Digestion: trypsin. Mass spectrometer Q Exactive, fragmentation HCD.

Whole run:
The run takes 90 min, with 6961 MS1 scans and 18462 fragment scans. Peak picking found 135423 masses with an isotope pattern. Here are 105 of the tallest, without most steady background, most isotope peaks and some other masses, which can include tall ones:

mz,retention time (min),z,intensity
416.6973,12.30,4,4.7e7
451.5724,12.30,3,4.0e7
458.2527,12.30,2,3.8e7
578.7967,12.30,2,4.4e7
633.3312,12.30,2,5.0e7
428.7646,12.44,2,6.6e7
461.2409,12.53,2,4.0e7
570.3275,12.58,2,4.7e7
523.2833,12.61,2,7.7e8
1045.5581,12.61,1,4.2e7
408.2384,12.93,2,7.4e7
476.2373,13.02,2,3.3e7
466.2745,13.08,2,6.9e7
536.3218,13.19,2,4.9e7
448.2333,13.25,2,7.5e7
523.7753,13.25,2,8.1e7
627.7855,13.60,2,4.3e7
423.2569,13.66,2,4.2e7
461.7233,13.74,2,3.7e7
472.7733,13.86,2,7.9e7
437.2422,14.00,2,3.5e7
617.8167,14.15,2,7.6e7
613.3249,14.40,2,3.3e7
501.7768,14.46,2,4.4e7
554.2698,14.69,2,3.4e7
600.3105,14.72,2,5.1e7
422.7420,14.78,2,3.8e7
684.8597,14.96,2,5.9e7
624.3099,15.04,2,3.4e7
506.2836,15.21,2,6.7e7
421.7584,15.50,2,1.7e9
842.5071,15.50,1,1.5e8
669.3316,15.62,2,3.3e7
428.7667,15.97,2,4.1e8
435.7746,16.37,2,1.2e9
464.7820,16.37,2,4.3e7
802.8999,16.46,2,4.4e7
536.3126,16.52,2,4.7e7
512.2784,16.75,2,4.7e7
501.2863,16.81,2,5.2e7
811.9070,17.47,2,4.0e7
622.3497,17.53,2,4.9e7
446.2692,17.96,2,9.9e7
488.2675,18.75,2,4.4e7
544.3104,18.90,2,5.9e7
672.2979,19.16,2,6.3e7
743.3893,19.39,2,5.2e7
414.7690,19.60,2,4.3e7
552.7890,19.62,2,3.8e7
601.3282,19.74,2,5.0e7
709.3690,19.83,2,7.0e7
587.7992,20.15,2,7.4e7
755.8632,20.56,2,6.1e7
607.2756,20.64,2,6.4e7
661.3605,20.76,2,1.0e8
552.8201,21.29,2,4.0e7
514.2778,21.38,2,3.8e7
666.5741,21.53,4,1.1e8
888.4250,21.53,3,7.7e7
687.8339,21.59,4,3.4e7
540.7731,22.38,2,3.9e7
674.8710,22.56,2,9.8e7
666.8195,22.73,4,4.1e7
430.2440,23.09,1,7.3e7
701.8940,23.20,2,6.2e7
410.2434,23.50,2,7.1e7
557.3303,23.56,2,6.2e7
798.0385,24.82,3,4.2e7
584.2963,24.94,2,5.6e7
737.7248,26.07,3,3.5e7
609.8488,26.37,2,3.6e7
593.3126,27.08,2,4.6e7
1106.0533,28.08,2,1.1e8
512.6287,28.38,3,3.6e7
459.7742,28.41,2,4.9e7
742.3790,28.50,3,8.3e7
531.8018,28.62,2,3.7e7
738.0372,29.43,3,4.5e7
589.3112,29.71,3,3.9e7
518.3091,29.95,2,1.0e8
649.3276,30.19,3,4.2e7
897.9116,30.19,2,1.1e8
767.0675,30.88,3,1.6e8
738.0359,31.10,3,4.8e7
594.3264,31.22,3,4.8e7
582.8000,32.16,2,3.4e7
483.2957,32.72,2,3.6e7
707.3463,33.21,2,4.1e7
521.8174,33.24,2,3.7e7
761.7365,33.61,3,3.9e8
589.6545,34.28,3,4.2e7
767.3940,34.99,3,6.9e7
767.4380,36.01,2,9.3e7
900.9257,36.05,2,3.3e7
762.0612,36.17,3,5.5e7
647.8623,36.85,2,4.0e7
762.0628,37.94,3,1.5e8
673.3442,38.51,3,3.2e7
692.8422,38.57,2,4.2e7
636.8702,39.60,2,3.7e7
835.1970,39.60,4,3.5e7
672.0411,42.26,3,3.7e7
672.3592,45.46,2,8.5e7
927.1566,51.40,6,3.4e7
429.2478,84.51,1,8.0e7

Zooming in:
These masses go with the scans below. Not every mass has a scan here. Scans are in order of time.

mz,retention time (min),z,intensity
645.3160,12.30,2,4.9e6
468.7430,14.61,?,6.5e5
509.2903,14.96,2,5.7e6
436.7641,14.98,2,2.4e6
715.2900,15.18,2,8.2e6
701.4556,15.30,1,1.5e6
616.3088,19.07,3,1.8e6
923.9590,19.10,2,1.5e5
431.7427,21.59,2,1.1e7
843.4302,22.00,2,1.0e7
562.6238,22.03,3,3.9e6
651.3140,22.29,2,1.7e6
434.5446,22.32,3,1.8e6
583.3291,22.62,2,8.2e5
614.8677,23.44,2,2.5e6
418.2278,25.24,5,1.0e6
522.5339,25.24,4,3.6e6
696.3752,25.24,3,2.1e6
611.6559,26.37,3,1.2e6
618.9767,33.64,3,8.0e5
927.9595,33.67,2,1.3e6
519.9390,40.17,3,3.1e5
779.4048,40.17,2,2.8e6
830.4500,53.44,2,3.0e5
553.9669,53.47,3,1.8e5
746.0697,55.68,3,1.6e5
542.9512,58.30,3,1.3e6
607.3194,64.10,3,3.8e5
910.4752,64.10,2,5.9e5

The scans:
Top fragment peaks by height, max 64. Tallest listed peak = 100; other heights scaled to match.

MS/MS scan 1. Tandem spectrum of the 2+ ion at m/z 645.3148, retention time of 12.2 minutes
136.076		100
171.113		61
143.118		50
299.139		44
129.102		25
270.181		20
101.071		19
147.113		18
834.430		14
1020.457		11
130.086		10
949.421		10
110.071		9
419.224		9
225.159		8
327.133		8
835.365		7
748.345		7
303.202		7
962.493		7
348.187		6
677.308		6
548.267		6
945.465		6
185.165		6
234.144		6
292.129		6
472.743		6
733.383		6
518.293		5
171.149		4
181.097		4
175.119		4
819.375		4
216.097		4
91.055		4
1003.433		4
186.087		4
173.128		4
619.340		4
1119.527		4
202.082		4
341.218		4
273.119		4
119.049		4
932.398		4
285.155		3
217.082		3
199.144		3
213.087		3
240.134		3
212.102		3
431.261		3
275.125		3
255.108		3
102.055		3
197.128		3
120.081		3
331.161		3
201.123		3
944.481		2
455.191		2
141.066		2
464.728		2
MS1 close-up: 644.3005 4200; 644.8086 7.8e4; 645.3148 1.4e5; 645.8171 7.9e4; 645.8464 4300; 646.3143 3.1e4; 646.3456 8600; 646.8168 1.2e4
Putative peptide: AVVANSAEEANSK (prob. 90%)
Peak labels: b2 = 171.113 | a2 = 143.118 | y1-H2O = 129.102 | b3 = 270.181 | y1 = 147.113 | y10 = 1020.457 | y1-NH3 = 130.086 | y9 = 949.421 | y4 = 419.224 | y7 = 748.345 | y3 = 348.187 | y6 = 677.308 | y5 = 548.267 | y2 = 234.144 | y10-NH3 = 1003.433 | y11 = 1119.527 | b4 = 341.218 | int(ANS) = 273.119 | y9-NH3 = 932.398 | int(VAN) = 285.155 | int(ANS-H2O) = 255.108 | imm(E) = 102.055 | y3-NH3 = 331.161

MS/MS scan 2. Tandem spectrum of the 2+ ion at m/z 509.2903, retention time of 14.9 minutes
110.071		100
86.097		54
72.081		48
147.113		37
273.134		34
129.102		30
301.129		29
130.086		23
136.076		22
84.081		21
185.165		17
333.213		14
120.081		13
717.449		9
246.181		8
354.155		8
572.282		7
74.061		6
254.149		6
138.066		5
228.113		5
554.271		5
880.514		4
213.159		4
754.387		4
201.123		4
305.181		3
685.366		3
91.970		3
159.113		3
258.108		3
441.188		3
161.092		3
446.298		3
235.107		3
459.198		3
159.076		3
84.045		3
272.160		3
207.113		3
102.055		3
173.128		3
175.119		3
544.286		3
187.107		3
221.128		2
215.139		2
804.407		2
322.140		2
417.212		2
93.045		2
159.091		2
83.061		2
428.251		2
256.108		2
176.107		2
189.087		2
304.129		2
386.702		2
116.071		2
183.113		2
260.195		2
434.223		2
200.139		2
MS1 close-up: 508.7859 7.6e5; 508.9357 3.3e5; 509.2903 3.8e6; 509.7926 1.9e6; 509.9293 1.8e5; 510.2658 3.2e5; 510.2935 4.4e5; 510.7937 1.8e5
Putative peptide: HYASLISVK (prob. 99%)
Peak labels: imm(H) = 110.071 | imm(L/I) = 86.097 | imm(V) = 72.081 | y1 = 147.113 | a2 = 273.134 | y1-H2O = 129.102 | b2 = 301.129 | y1-NH3 = 130.086 | imm(Y) = 136.076 | imm(K-NH3) = 84.081 | y3 = 333.213 | y7 = 717.449 | y2 = 246.181 | b3-H2O = 354.155 | b5 = 572.282 | int(ASL-H2O) = 254.149 | b5-H2O = 554.271 | y8 = 880.514 | b7-H2O = 754.387 | int(SL) = 201.123 | b6 = 685.366 | int(SV-CO) = 159.113 | b4-H2O = 441.188 | y4 = 446.298 | int(YA) = 235.107 | b4 = 459.198 | int(AS) = 159.076 | int(ASL) = 272.160 | int(YA-CO) = 207.113 | int(SL-CO) = 173.128 | a5 = 544.286 | int(SV) = 187.107 | y4-NH3^2 = 215.139 | int(YAS) = 322.140 | int(YAS-H2O) = 304.129 | b7^2 = 386.702 | int(SL-H2O) = 183.113

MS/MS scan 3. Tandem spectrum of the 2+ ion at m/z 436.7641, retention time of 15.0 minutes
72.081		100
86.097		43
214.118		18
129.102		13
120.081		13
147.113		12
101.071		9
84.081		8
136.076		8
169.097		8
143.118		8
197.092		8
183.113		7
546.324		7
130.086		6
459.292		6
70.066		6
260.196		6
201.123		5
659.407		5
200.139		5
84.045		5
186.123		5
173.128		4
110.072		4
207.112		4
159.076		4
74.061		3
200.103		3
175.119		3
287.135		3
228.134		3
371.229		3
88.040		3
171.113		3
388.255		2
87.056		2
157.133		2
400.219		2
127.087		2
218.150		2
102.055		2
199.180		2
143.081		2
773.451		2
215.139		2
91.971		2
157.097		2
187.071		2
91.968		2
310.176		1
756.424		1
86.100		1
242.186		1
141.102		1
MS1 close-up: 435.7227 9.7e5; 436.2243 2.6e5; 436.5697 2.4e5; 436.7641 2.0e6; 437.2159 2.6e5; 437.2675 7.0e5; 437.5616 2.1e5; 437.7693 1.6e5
Putative peptide: VNLSAQLK (prob. 99%)
Peak labels: imm(V) = 72.081 | imm(L/I) = 86.097 | b2 = 214.118 | y1-H2O = 129.102 | y1 = 147.113 | imm(Q) = 101.071 | imm(K-NH3) = 84.081 | b2-NH3 = 197.092 | int(LS-H2O) = 183.113 | y5 = 546.324 | y1-NH3 = 130.086 | y4 = 459.292 | y2 = 260.196 | int(LS) = 201.123 | y6 = 659.407 | int(NL-CO) = 200.139 | imm(Q-NH3) = 84.045 | a2 = 186.123 | int(LS-CO) = 173.128 | int(SA) = 159.076 | int(AQ) = 200.103 | int(SAQ) = 287.135 | int(NL) = 228.134 | y3-NH3 = 371.229 | y3 = 388.255 | imm(N) = 87.056 | int(LSAQ) = 400.219 | y7 = 773.451 | b3-NH3 = 310.176 | y7-NH3 = 756.424 | y2-H2O = 242.186

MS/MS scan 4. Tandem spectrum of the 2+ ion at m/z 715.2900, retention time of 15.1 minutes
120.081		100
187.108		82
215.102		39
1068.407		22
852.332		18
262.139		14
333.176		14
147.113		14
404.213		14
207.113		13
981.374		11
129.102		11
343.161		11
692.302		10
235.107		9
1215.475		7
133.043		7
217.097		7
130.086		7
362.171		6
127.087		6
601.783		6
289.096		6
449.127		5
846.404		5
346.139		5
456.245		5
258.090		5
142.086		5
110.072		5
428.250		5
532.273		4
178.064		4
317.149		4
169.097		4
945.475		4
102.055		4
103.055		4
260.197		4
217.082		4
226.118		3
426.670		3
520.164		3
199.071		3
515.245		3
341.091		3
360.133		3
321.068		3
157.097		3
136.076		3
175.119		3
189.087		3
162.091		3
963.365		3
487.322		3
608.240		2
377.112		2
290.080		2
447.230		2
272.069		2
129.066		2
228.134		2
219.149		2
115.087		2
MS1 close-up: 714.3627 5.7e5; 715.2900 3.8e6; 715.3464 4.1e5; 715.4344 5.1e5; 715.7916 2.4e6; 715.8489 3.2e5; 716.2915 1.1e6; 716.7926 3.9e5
Putative peptide: DVFSEC(+57.02)C(+57.02)QAADK (prob. 99%)
Peak labels: imm(F) = 120.081 | a2 = 187.108 | b2 = 215.102 | y9 = 1068.407 | y7 = 852.332 | y2 = 262.139 | y3 = 333.176 | y1 = 147.113 | y4 = 404.213 | int(FS-CO) = 207.113 | y8 = 981.374 | y1-H2O = 129.102 | y6 = 692.302 | int(FS) = 235.107 | y10 = 1215.475 | imm(C(cam)) = 133.043 | int(FS-H2O) = 217.097 | y1-NH3 = 130.086 | b3 = 362.171 | int(C(+57.02)Q) = 289.096 | int(C(+57.02)C(+57.02)Q) = 449.127 | y5 = 532.273 | imm(E) = 102.055 | int(SE) = 217.082 | y7^2 = 426.670 | int(C(+57.02)C(+57.02)QA) = 520.164 | int(SE-H2O) = 199.071 | y5-NH3 = 515.245 | int(C(+57.02)QA) = 360.133 | int(C(+57.02)C(+57.02)) = 321.068 | int(SE-CO) = 189.087 | y8-H2O = 963.365 | y10^2 = 608.240 | int(SEC(+57.02)) = 377.112 | int(EC(+57.02)) = 290.080 | int(EC(+57.02)-H2O) = 272.069

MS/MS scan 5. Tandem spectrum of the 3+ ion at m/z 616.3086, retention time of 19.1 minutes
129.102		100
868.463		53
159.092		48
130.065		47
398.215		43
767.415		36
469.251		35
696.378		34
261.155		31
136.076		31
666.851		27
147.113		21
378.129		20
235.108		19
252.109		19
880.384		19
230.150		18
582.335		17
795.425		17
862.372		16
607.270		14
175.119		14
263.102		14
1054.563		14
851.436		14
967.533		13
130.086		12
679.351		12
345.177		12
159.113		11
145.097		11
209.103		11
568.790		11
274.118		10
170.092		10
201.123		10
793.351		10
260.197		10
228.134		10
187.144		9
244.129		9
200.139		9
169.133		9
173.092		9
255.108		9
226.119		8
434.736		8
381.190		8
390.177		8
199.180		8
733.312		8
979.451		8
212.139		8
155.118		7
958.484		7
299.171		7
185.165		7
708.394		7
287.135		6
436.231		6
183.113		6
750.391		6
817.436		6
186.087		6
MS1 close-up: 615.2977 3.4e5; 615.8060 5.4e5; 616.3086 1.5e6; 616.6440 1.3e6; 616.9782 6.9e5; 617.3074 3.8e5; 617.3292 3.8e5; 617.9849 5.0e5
Putative peptide: TKDFDWSVTANLAHNK (prob. 99%)
Peak labels: y1-H2O = 129.102 | y8 = 868.463 | imm(W) = 159.092 | y3 = 398.215 | y7 = 767.415 | y4 = 469.251 | y6 = 696.378 | y2 = 261.155 | y1 = 147.113 | int(DFD) = 378.129 | int(DF-CO) = 235.108 | int(HN) = 252.109 | b7 = 880.384 | b2 = 230.150 | y5 = 582.335 | b7-H2O = 862.372 | b5 = 607.270 | int(DF) = 263.102 | y10 = 1054.563 | y8-NH3 = 851.436 | y9 = 967.533 | y1-NH3 = 130.086 | y6-NH3 = 679.351 | b3 = 345.177 | int(AH) = 209.103 | int(WS) = 274.118 | int(VT) = 201.123 | b6 = 793.351 | int(NL) = 228.134 | y2-NH3 = 244.129 | int(NL-CO) = 200.139 | b3^2 = 173.092 | y8^2 = 434.736 | y3-NH3 = 381.190 | b8 = 979.451 | b2-H2O = 212.139 | int(ANL) = 299.171 | int(TAN) = 287.135 | int(NLAH) = 436.231 | int(VT-H2O) = 183.113 | y7-NH3 = 750.391 | int(AN) = 186.087

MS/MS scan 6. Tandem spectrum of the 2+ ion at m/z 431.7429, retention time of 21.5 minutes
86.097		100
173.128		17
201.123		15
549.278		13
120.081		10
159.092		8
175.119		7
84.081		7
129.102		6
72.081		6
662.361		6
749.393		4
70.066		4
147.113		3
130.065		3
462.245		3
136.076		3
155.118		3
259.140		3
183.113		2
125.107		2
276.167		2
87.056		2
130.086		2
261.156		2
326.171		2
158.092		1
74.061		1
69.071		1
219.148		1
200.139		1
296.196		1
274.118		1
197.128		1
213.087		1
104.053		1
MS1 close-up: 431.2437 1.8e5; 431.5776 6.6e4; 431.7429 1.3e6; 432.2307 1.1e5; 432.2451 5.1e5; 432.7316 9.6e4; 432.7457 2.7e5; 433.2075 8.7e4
Putative peptide: LSISWTR (prob. 95%)
Peak labels: imm(L/I) = 86.097 | a2 = 173.128 | b2 = 201.123 | y4 = 549.278 | imm(W) = 159.092 | y1 = 175.119 | y5 = 662.361 | y6 = 749.393 | y3 = 462.245 | y2-NH3 = 259.140 | b2-H2O = 183.113 | y2 = 276.167 | y1-NH3 = 158.092 | imm(T) = 74.061 | b3-H2O = 296.196 | int(SW) = 274.118

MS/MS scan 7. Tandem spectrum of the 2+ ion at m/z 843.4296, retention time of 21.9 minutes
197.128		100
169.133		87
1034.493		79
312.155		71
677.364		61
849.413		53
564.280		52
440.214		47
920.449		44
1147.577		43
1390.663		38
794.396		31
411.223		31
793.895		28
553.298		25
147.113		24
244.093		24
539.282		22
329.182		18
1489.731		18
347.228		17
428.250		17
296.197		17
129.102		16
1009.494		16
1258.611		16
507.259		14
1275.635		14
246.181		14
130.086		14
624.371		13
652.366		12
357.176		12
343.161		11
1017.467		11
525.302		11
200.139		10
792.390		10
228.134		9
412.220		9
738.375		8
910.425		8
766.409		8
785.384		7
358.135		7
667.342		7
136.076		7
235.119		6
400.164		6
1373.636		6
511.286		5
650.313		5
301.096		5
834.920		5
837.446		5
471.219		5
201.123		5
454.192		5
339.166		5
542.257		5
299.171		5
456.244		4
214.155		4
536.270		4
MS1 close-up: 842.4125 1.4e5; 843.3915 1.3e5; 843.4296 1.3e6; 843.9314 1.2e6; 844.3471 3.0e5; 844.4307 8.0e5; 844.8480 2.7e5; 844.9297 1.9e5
Putative peptide: VPVDQLNAGDIGC(+57.02)TVK (prob. 99%)
Peak labels: b2 = 197.128 | a2 = 169.133 | y10 = 1034.493 | int(PVD) = 312.155 | y6 = 677.364 | y8 = 849.413 | y5 = 564.280 | int(PVDQ) = 440.214 | y9 = 920.449 | y11 = 1147.577 | y13 = 1390.663 | y15^2 13C = 794.396 | b4 = 411.223 | y15^2 = 793.895 | int(PVDQL) = 553.298 | y1 = 147.113 | int(DQ) = 244.093 | b5 = 539.282 | y14 = 1489.731 | y3 = 347.228 | b3 = 296.197 | y1-H2O = 129.102 | b10 = 1009.494 | y12-NH3 = 1258.611 | y4 = 507.259 | y12 = 1275.635 | y2 = 246.181 | y1-NH3 = 130.086 | a6 = 624.371 | b6 = 652.366 | int(DQL) = 357.176 | int(VDQ) = 343.161 | y10-NH3 = 1017.467 | int(LN-CO) = 200.139 | y7 = 792.390 | int(LN) = 228.134 | b7 = 766.409 | y15-NH3^2 = 785.384 | int(NAGD) = 358.135 | int(PVDQLN) = 667.342 | y13-NH3 = 1373.636 | a5 = 511.286 | parent-NH3^2 = 834.920 | b8 = 837.446 | int(DQLN) = 471.219 | int(TV) = 201.123 | int(LNA) = 299.171 | int(VDQL) = 456.244

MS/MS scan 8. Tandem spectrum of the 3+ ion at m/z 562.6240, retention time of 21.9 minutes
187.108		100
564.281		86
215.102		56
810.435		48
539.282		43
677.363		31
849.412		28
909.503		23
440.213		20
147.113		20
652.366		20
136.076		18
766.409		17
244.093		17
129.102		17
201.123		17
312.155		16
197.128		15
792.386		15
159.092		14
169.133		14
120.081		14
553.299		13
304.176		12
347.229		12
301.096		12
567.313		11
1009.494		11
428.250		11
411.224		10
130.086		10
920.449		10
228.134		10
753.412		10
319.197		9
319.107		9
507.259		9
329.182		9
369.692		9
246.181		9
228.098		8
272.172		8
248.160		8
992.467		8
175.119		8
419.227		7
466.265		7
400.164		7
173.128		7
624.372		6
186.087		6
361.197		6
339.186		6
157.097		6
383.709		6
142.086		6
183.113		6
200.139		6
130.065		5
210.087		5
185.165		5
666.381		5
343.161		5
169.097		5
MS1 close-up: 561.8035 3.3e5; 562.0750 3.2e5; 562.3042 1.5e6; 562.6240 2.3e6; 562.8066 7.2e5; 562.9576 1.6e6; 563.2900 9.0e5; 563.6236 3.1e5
Same neutral mass as scan 7, in a different charge state and at about the same time. Recurring here: scan 7's y2, y3, y4, y5, y6, y7, y8 and y9.
Putative peptide: VPVDQLNAGDIGC(+57.02)TVK (prob. 98%)
Peak labels: y5 = 564.281 | b5 = 539.282 | y6 = 677.363 | y8 = 849.412 | int(PVDQ) = 440.213 | y1 = 147.113 | b6 = 652.366 | b7 = 766.409 | int(AGD) = 244.093 | y1-H2O = 129.102 | int(PVD) = 312.155 | b2 = 197.128 | y7 = 792.386 | a2 = 169.133 | int(PVDQL) = 553.299 | y3 = 347.229 | int(GC(+57.02)T-H2O) = 301.096 | b10 = 1009.494 | b4 = 411.224 | y1-NH3 = 130.086 | y9 = 920.449 | int(GC(+57.02)T) = 319.107 | y4 = 507.259 | y2 = 246.181 | b10-NH3 = 992.467 | a6 = 624.372 | y6^2 = 339.186 | int(VDQ) = 343.161

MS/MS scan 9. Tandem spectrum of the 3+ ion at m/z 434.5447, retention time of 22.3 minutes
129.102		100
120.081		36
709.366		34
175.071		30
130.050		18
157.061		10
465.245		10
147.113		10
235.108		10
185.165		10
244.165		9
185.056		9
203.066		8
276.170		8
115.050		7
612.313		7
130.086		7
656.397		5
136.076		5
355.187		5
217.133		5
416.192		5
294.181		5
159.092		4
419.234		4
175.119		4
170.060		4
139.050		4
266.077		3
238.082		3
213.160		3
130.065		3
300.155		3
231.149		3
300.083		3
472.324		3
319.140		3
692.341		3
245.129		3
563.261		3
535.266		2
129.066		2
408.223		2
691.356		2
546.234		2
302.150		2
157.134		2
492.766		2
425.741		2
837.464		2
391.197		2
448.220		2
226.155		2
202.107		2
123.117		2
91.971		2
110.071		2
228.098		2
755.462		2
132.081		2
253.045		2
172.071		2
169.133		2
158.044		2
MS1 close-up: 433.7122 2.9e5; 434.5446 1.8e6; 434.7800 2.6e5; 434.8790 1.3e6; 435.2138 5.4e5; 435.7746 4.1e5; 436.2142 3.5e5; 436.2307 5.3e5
Putative peptide: DSDFKPFGNFK (prob. 99%)
Peak labels: y1-H2O = 129.102 | imm(F) = 120.081 | y6 = 709.366 | a2 = 175.071 | y4 = 465.245 | y1 = 147.113 | b2-H2O = 185.056 | b2 = 203.066 | y2-H2O = 276.170 | y5 = 612.313 | y1-NH3 = 130.086 | y6^2 = 355.187 | int(PFGN) = 416.192 | y2 = 294.181 | y7^2 = 419.234 | b3-H2O = 300.083 | int(FGN) = 319.140 | y6-NH3 = 692.341 | int(PFGNF) = 563.261 | y3 = 408.223 | int(PFG) = 302.150 | y8^2 = 492.766 | y7 = 837.464 | y3-NH3 = 391.197 | y4-NH3 = 448.220

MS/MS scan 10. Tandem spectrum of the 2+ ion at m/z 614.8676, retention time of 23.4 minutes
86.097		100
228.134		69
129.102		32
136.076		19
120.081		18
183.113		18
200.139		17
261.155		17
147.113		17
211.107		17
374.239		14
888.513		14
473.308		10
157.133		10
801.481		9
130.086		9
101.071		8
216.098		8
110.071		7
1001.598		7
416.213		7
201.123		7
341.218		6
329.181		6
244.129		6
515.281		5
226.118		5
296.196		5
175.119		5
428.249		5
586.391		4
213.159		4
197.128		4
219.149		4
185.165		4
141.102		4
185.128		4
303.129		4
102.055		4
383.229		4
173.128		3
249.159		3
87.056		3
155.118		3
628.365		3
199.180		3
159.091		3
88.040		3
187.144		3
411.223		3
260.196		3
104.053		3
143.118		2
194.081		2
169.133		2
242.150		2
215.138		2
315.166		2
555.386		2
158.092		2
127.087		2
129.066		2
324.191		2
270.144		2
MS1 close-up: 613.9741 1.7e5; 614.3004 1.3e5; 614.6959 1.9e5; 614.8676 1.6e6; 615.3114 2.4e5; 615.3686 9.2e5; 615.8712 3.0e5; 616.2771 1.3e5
Putative peptide: LNLSSQIVLNK (prob. 99%)
Peak labels: imm(L/I) = 86.097 | b2 = 228.134 | y1-H2O = 129.102 | int(LS-H2O) = 183.113 | a2 = 200.139 | y2 = 261.155 | y1 = 147.113 | b2-NH3 = 211.107 | y3 = 374.239 | y8 = 888.513 | y4 = 473.308 | y7 = 801.481 | y1-NH3 = 130.086 | imm(Q) = 101.071 | int(SQ) = 216.098 | y9 = 1001.598 | int(LSSQ) = 416.213 | int(LS) = 201.123 | b3 = 341.218 | int(SQI) = 329.181 | y2-NH3 = 244.129 | b5 = 515.281 | b4 = 428.249 | y5 = 586.391 | int(IV) = 213.159 | int(IV-CO) = 185.165 | int(SSQ) = 303.129 | int(LS-CO) = 173.128 | imm(N) = 87.056 | b4-NH3 = 411.223 | int(QI) = 242.150 | int(NLS) = 315.166 | b3-NH3 = 324.191

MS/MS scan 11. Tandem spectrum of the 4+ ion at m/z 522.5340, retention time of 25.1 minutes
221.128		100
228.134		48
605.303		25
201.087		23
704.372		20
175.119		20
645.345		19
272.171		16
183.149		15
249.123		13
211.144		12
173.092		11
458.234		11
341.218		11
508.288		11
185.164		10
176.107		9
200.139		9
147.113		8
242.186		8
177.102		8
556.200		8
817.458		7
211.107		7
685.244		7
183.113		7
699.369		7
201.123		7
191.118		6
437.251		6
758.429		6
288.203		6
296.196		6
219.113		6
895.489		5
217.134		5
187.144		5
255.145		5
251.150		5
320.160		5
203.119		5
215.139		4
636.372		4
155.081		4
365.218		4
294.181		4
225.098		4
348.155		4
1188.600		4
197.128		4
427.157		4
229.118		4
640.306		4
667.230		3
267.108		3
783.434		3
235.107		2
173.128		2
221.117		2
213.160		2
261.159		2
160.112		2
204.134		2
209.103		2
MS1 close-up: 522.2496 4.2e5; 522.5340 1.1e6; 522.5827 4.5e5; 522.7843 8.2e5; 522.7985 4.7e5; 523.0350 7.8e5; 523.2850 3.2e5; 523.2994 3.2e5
Putative peptide: TFAEIKPLYEHLHAYVR (prob. 99%)
Peak labels: a2 = 221.128 | y1 = 175.119 | y5 = 645.345 | b2 = 249.123 | y4 = 508.288 | y11^2 = 699.369 | y3 = 437.251 | y6 = 758.429 | y7 = 895.489 | b3 = 320.160 | int(FAE) = 348.155 | int(PLYEH) = 640.306

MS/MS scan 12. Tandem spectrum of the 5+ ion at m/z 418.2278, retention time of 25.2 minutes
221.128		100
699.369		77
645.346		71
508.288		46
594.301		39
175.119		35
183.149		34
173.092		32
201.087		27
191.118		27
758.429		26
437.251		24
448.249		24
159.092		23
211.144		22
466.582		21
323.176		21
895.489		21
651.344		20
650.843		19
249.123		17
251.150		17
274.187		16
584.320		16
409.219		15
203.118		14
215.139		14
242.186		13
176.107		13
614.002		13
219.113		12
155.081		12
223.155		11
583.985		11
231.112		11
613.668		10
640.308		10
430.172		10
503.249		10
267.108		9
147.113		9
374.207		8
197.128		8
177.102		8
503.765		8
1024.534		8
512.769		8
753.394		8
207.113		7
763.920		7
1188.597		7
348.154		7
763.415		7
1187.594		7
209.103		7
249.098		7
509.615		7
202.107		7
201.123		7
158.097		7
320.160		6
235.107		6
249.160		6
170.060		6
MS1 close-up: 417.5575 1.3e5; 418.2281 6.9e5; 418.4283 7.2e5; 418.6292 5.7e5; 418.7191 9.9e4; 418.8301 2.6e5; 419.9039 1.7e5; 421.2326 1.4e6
The same neutral mass as scan 11, at another charge and at about the same time. The peaks in common include scan 11's b3, y1, y3, y4, y5, y6, y7 and y11^2.
Putative peptide: TFAEIKPLYEHLHAYVR (prob. 99%)
Peak labels: a2 = 221.128 | y11^2 = 699.369 | y5 = 645.346 | y4 = 508.288 | y9^2 = 594.301 | y1 = 175.119 | int(PL-CO) = 183.149 | int(AE-CO) = 173.092 | int(AE) = 201.087 | int(FA-CO) = 191.118 | y6 = 758.429 | y3 = 437.251 | y7^2 = 448.249 | int(PL) = 211.144 | y11^3 = 466.582 | y5^2 = 323.176 | y7 = 895.489 | y10^2 13C = 651.344 | y10^2 = 650.843 | b2 = 249.123 | int(HL) = 251.150 | y2 = 274.187 | int(IK) = 242.186 | y15^3 13C = 614.002 | int(FA) = 219.113 | int(HL-CO) = 223.155 | b2-H2O = 231.112 | y15^3 = 613.668 | int(PLYEH) = 640.308 | int(YEH) = 430.172 | int(PLYE) = 503.249 | int(EH) = 267.108 | int(PLY) = 374.207 | y8-H2O^2 = 503.765 | y8 = 1024.534 | y8^2 = 512.769 | int(PLYEHL) = 753.394 | int(AY-CO) = 207.113 | y12^2 13C = 763.920 | y9 13C = 1188.597 | int(FAE) = 348.154 | y12^2 = 763.415 | y9 = 1187.594 | int(HA) = 209.103 | int(EH-H2O) = 249.098 | b3 = 320.160 | int(AY) = 235.107

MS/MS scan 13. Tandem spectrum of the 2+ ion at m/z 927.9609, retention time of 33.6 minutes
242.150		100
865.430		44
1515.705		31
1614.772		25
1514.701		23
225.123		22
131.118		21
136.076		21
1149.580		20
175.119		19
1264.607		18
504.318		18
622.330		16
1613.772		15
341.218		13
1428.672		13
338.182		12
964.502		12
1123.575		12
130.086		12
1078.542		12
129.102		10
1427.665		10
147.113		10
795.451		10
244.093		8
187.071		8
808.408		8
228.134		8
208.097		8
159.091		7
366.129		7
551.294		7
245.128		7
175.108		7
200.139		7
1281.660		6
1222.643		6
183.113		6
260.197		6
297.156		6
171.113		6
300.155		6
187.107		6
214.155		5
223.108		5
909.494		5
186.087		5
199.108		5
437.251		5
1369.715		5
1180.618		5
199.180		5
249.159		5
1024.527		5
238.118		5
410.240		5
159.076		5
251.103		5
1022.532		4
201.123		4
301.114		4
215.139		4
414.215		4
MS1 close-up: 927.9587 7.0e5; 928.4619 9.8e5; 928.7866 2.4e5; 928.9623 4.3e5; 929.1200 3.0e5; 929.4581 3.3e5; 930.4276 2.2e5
Putative peptide: IQVSYDANVGWANVYR (prob. 99%)
Peak labels: b2 = 242.150 | y7 = 865.430 | y13 13C = 1515.705 | y14 13C = 1614.772 | y13 = 1514.701 | b2-NH3 = 225.123 | imm(Y) = 136.076 | y10 = 1149.580 | y1 = 175.119 | y11 = 1264.607 | y5 = 622.330 | y14 = 1613.772 | b3 = 341.218 | y12 13C = 1428.672 | y2 = 338.182 | y8 = 964.502 | y9 = 1078.542 | y12 = 1427.665 | int(DA) = 187.071 | y6 = 808.408 | int(QV) = 228.134 | imm(W) = 159.091 | int(SYD) = 366.129 | y4 = 551.294 | int(QV-CO) = 200.139 | int(VS) = 187.107 | a2 = 214.155 | int(SY-CO) = 223.108 | int(AN) = 186.087 | y3 = 437.251 | b4-H2O = 410.240 | int(DA-CO) = 159.076 | int(SY) = 251.103 | int(DAN) = 301.114 | int(VGWA) = 414.215

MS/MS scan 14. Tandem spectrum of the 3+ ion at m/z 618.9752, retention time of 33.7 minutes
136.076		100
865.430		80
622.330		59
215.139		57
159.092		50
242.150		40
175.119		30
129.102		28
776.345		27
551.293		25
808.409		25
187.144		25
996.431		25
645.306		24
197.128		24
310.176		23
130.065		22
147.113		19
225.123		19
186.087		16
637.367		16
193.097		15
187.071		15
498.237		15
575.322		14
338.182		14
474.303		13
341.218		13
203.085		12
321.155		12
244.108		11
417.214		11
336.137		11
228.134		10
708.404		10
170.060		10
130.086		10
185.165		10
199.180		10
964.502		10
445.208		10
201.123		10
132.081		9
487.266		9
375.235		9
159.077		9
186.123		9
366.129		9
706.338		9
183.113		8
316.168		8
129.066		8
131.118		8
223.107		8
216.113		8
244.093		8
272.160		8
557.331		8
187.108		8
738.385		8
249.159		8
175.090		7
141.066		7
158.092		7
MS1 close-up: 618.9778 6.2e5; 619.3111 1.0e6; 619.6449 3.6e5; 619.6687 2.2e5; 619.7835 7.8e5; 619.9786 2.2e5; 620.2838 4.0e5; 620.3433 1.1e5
The same neutral mass as scan 13, at another charge and at about the same time. Shared peaks include scan 13's b3, y1, y2, y4, y5, y6, y7 and y8.
Putative peptide: IQVSYDANVGWANVYR (prob. 99%)
Peak labels: imm(Y) = 136.076 | y7 = 865.430 | y5 = 622.330 | imm(W) = 159.092 | b2 = 242.150 | y1 = 175.119 | y4 = 551.293 | y6 = 808.409 | b2-NH3 = 225.123 | int(AN) = 186.087 | int(DA) = 187.071 | y2 = 338.182 | b3 = 341.218 | y2-NH3 = 321.155 | int(GW) = 244.108 | int(QV) = 228.134 | y8 = 964.502 | int(DA-CO) = 159.077 | int(SYD) = 366.129 | b6 = 706.338 | int(GW-CO) = 216.113 | int(VS) = 187.108 | y1-NH3 = 158.092

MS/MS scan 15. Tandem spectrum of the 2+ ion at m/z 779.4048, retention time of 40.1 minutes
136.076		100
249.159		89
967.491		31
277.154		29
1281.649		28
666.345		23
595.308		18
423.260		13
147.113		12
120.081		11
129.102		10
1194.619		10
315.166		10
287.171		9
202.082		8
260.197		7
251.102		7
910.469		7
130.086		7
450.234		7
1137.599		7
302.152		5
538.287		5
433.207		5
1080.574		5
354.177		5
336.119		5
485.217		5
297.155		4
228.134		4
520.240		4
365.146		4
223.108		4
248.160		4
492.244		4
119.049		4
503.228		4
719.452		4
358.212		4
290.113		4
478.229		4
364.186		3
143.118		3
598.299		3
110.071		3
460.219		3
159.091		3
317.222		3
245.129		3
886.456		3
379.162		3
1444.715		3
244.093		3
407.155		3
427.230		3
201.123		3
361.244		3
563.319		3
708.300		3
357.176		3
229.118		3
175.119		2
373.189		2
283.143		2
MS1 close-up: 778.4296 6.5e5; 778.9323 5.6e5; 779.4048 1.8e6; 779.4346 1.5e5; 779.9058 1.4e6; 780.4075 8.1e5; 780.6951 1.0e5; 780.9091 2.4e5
Putative peptide: IYSGGLGMLAGDYLK (prob. 99%)
Peak labels: imm(Y) = 136.076 | a2 = 249.159 | y9 = 967.491 | b2 = 277.154 | y13 = 1281.649 | y6 = 666.345 | y5 = 595.308 | y3 = 423.260 | y1 = 147.113 | y1-H2O = 129.102 | y12 = 1194.619 | int(SGGL) = 315.166 | int(SGG) = 202.082 | y2 = 260.197 | int(YS) = 251.102 | y8 = 910.469 | y1-NH3 = 130.086 | a5 = 450.234 | y11 = 1137.599 | int(LGM) = 302.152 | y4 = 538.287 | y10 = 1080.574 | int(GDY) = 336.119 | int(GGL) = 228.134 | int(YSGG) = 365.146 | int(YS-CO) = 223.108 | b5 = 478.229 | b3 = 364.186 | b5-H2O = 460.219 | y14 = 1444.715 | int(AGD) = 244.093 | int(AGDY) = 407.155 | int(LAGD) = 357.176 | int(GMLA) = 373.189

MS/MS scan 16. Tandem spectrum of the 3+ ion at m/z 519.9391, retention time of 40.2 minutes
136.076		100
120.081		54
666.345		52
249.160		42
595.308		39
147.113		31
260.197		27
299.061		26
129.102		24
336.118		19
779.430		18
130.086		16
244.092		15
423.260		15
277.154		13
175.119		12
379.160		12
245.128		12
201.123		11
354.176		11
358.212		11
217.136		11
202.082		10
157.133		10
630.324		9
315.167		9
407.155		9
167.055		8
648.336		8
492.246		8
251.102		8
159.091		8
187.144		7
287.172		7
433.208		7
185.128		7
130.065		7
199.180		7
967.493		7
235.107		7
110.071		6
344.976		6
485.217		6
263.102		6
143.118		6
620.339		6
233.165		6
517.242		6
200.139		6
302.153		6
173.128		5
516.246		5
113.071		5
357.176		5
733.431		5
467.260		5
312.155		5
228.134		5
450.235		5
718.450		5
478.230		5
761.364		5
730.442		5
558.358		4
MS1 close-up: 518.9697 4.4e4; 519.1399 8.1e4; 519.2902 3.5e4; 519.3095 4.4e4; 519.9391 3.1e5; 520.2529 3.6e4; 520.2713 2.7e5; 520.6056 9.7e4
The same neutral mass as scan 15, at another charge and at about the same time. The peaks in common include that scan's b2, b5, y1, y2, y3, y5, y6 and y9.
Putative peptide: IYSGGLGMLAGDYLK (prob. 99%)
Peak labels: imm(Y) = 136.076 | y6 = 666.345 | a2 = 249.160 | y5 = 595.308 | y1 = 147.113 | y2 = 260.197 | y1-H2O = 129.102 | int(GDY) = 336.118 | y7 = 779.430 | y1-NH3 = 130.086 | int(AGD) = 244.092 | y3 = 423.260 | b2 = 277.154 | int(SGG) = 202.082 | int(LA-CO) = 157.133 | b7-H2O = 630.324 | int(SGGL) = 315.167 | int(AGDY) = 407.155 | b7 = 648.336 | int(YS) = 251.102 | int(LA) = 185.128 | y9 = 967.493 | a7 = 620.339 | int(LGM) = 302.153 | int(LAGD) = 357.176 | int(GGL) = 228.134 | a5 = 450.235 | b5 = 478.230 | b8-H2O = 761.364

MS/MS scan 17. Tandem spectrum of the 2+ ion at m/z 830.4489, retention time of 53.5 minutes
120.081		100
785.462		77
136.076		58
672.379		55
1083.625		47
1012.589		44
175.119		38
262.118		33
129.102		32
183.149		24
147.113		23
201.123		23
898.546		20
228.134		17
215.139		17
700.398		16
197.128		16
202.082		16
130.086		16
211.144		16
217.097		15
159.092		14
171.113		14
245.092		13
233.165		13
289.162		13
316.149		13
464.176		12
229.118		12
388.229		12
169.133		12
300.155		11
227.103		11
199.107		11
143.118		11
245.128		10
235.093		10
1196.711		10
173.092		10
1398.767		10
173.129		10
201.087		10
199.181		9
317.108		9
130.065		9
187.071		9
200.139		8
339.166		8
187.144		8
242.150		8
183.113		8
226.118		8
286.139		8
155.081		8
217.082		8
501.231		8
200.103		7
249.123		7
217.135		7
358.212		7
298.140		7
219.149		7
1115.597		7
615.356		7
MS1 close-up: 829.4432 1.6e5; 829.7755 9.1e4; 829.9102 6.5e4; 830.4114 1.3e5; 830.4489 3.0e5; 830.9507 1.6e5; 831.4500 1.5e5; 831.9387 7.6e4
Putative peptide: FNSDLANILGNLVNR (prob. 99%)
Peak labels: imm(F) = 120.081 | y7 = 785.462 | y6 = 672.379 | y10 = 1083.625 | y9 = 1012.589 | y1 = 175.119 | b2 = 262.118 | int(DL-CO) = 201.123 | y8 = 898.546 | int(NI) = 228.134 | int(NS) = 202.082 | int(LG) = 171.113 | b2-NH3 = 245.092 | y2 = 289.162 | int(SDL) = 316.149 | b4 = 464.176 | int(DL) = 229.118 | y3 = 388.229 | int(DLA) = 300.155 | int(LG-CO) = 143.118 | y11 = 1196.711 | y13 = 1398.767 | int(NSD) = 317.108 | int(NI-CO) = 200.139 | int(SDL-H2O) = 298.140 | y5 = 615.356

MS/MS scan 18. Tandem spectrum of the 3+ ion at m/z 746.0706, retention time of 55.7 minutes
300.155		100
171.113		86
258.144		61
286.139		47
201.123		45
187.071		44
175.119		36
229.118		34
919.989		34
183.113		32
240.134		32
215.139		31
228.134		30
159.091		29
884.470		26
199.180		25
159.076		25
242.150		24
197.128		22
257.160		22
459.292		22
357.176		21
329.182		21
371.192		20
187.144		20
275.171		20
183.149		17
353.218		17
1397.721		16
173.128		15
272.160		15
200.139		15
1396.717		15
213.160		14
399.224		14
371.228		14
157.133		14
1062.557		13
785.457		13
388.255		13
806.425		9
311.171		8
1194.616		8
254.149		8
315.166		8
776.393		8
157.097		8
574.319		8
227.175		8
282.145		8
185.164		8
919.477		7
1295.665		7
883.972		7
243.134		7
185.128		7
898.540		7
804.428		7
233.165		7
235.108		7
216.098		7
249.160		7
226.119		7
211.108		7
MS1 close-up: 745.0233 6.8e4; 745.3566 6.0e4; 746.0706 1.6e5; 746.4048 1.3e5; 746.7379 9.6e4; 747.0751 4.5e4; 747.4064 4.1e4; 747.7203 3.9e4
Putative peptide: LGEVAGVTLTTFKDMVDALQK (prob. 99%)
Peak labels: b3 = 300.155 | b2 = 171.113 | y2-NH3 = 258.144 | int(GEV) = 286.139 | int(VAG) = 228.134 | y2-H2O = 257.160 | y4 = 459.292 | int(GEVA) = 357.176 | int(AGVT) = 329.182 | y2 = 275.171 | y12 13C = 1397.721 | a3 = 272.160 | y12 = 1396.717 | b4 = 399.224 | y3-NH3 = 371.228 | y3 = 388.255 | y10 = 1194.616 | y5 = 574.319 | b3-H2O = 282.145 | y11 = 1295.665 | y16^2 = 883.972 | y7 = 804.428

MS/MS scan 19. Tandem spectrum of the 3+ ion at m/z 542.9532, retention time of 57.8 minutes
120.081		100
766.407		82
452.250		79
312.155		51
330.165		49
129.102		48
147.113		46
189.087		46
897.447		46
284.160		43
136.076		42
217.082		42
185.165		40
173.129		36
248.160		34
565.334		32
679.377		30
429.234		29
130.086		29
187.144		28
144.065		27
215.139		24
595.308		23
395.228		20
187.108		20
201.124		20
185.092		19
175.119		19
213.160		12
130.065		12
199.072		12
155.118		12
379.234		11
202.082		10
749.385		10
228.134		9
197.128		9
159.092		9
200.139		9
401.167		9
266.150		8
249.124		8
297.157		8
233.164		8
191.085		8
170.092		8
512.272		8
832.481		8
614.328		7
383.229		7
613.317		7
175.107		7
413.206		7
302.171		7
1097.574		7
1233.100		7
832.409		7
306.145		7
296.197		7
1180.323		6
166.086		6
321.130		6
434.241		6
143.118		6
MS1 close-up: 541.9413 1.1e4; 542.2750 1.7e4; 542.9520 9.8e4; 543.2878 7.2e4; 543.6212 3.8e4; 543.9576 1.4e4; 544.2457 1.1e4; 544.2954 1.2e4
Putative peptide: DTIVTTVMSNLGFTK (prob. 99%)
Peak labels: imm(F) = 120.081 | y7 = 766.407 | y4 = 452.250 | b3-H2O = 312.155 | b3 = 330.165 | y1-H2O = 129.102 | y1 = 147.113 | a2 = 189.087 | y8 = 897.447 | b2 = 217.082 | int(IV-CO) = 185.165 | int(VT-CO) = 173.129 | y2 = 248.160 | y5 = 565.334 | y6 = 679.377 | b4 = 429.234 | y1-NH3 = 130.086 | int(TI-CO) = 187.144 | int(TI) = 215.139 | y3 = 395.228 | int(VT) = 201.124 | int(IV) = 213.160 | b2-H2O = 199.072 | int(SN) = 202.082 | y7-NH3 = 749.385 | int(NL) = 228.134 | int(TI-H2O) = 197.128 | int(NL-CO) = 200.139 | int(FT) = 249.124 | b5-H2O = 512.272 | b6-H2O = 613.317 | a3 = 302.171 | y10 = 1097.574 | int(GFT) = 306.145 | y4-H2O = 434.241

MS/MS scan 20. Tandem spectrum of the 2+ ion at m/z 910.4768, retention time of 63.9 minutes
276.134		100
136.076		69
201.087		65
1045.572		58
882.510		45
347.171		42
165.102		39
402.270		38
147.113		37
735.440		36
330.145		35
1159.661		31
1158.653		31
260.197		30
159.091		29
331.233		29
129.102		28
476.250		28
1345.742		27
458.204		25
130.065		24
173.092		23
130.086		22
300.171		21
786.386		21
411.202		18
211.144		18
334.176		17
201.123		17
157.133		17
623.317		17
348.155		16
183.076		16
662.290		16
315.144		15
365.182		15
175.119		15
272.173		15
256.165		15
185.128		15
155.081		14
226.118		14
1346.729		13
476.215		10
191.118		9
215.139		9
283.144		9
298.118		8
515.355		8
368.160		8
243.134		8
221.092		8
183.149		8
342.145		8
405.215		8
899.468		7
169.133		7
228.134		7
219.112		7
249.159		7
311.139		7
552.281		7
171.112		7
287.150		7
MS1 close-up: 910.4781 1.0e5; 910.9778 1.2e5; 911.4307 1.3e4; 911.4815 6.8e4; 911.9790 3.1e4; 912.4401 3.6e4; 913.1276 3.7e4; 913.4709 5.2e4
Putative peptide: EAFQWLYFGYLAAIK (prob. 99%)
Peak labels: int(FQ) = 276.134 | imm(Y) = 136.076 | b2 = 201.087 | y9 = 1045.572 | y8 = 882.510 | int(AFQ) = 347.171 | y4 = 402.270 | y1 = 147.113 | y7 = 735.440 | b3-H2O = 330.145 | y10 13C = 1159.661 | y10 = 1158.653 | y2 = 260.197 | imm(W) = 159.091 | y3 = 331.233 | y1-H2O = 129.102 | b4-H2O = 458.204 | a2 = 173.092 | y1-NH3 = 130.086 | int(WL) = 300.171 | int(GYL) = 334.176 | int(LA-CO) = 157.133 | b3 = 348.155 | b2-H2O = 183.076 | b5 = 662.290 | int(QW) = 315.144 | int(WL-CO) = 272.173 | int(LAA) = 256.165 | int(LA) = 185.128 | b4 = 476.215 | int(AF-CO) = 191.118 | int(YF-CO) = 283.144 | y5 = 515.355 | int(YFG) = 368.160 | int(GY) = 221.092 | int(GYLA) = 405.215 | int(AF) = 219.112 | int(YF) = 311.139 | int(QW-CO) = 287.150

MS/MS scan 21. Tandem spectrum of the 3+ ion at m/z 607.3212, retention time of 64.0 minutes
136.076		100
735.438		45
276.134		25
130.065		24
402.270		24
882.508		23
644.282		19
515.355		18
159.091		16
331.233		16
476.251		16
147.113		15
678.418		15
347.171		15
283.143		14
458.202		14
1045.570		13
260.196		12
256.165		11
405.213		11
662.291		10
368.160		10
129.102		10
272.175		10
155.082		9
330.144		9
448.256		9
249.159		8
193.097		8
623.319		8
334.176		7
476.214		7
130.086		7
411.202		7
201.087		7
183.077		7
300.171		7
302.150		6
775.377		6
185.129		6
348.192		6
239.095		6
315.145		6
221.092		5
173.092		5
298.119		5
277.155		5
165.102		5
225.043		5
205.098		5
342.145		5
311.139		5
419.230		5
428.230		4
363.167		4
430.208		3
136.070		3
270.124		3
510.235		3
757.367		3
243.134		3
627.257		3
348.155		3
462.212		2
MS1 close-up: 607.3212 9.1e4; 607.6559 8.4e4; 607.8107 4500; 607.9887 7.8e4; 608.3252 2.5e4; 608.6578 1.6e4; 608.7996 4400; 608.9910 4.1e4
The same neutral mass as scan 20, in a different charge state and at about the same time. Shared peaks include that scan's y1, y2, y3, y4, y5, y7, y8 and y9.
Putative peptide: EAFQWLYFGYLAAIK (prob. 99%)
Peak labels: imm(Y) = 136.076 | y7 = 735.438 | int(FQ) = 276.134 | y4 = 402.270 | y8 = 882.508 | b5-H2O = 644.282 | y5 = 515.355 | imm(W) = 159.091 | y3 = 331.233 | y1 = 147.113 | y6 = 678.418 | int(AFQ) = 347.171 | int(YF-CO) = 283.143 | b4-H2O = 458.202 | y9 = 1045.570 | y2 = 260.196 | int(LAA) = 256.165 | int(GYLA) = 405.213 | b5 = 662.291 | int(YFG) = 368.160 | y1-H2O = 129.102 | int(WL-CO) = 272.175 | b3-H2O = 330.144 | int(LY-CO) = 249.159 | int(GY-CO) = 193.097 | int(GYL) = 334.176 | b4 = 476.214 | y1-NH3 = 130.086 | b2 = 201.087 | b2-H2O = 183.077 | int(WL) = 300.171 | b6 = 775.377 | int(LA) = 185.129 | int(YLA) = 348.192 | int(QW) = 315.145 | int(GY) = 221.092 | a2 = 173.092 | int(LY) = 277.155 | int(FG) = 205.098 | int(YF) = 311.139 | int(YLAA) = 419.230 | int(QWL) = 428.230 | b6-H2O = 757.367 | b3 = 348.155 | int(FQW) = 462.212

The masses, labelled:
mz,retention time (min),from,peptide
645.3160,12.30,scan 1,AVVANSAEEANSK
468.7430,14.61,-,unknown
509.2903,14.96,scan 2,HYASLISVK
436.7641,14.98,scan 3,VNLSAQLK
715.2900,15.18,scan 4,DVFSEC(+57.02)C(+57.02)QAADK
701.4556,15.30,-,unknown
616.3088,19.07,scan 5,TKDFDWSVTANLAHNK
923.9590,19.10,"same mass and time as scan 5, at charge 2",TKDFDWSVTANLAHNK
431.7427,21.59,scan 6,LSISWTR
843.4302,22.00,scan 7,VPVDQLNAGDIGC(+57.02)TVK
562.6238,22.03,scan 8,VPVDQLNAGDIGC(+57.02)TVK
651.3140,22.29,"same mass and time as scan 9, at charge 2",DSDFKPFGNFK
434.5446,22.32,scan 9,DSDFKPFGNFK
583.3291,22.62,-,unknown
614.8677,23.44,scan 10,LNLSSQIVLNK
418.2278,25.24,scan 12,TFAEIKPLYEHLHAYVR
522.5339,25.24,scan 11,TFAEIKPLYEHLHAYVR
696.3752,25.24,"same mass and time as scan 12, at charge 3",TFAEIKPLYEHLHAYVR
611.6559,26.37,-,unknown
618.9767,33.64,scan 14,IQVSYDANVGWANVYR
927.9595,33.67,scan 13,IQVSYDANVGWANVYR
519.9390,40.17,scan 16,IYSGGLGMLAGDYLK
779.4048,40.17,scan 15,IYSGGLGMLAGDYLK
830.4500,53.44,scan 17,FNSDLANILGNLVNR
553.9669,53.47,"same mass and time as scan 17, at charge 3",FNSDLANILGNLVNR
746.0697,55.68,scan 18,LGEVAGVTLTTFKDMVDALQK
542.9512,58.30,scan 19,DTIVTTVMSNLGFTK
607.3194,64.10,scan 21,EAFQWLYFGYLAAIK
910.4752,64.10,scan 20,EAFQWLYFGYLAAIK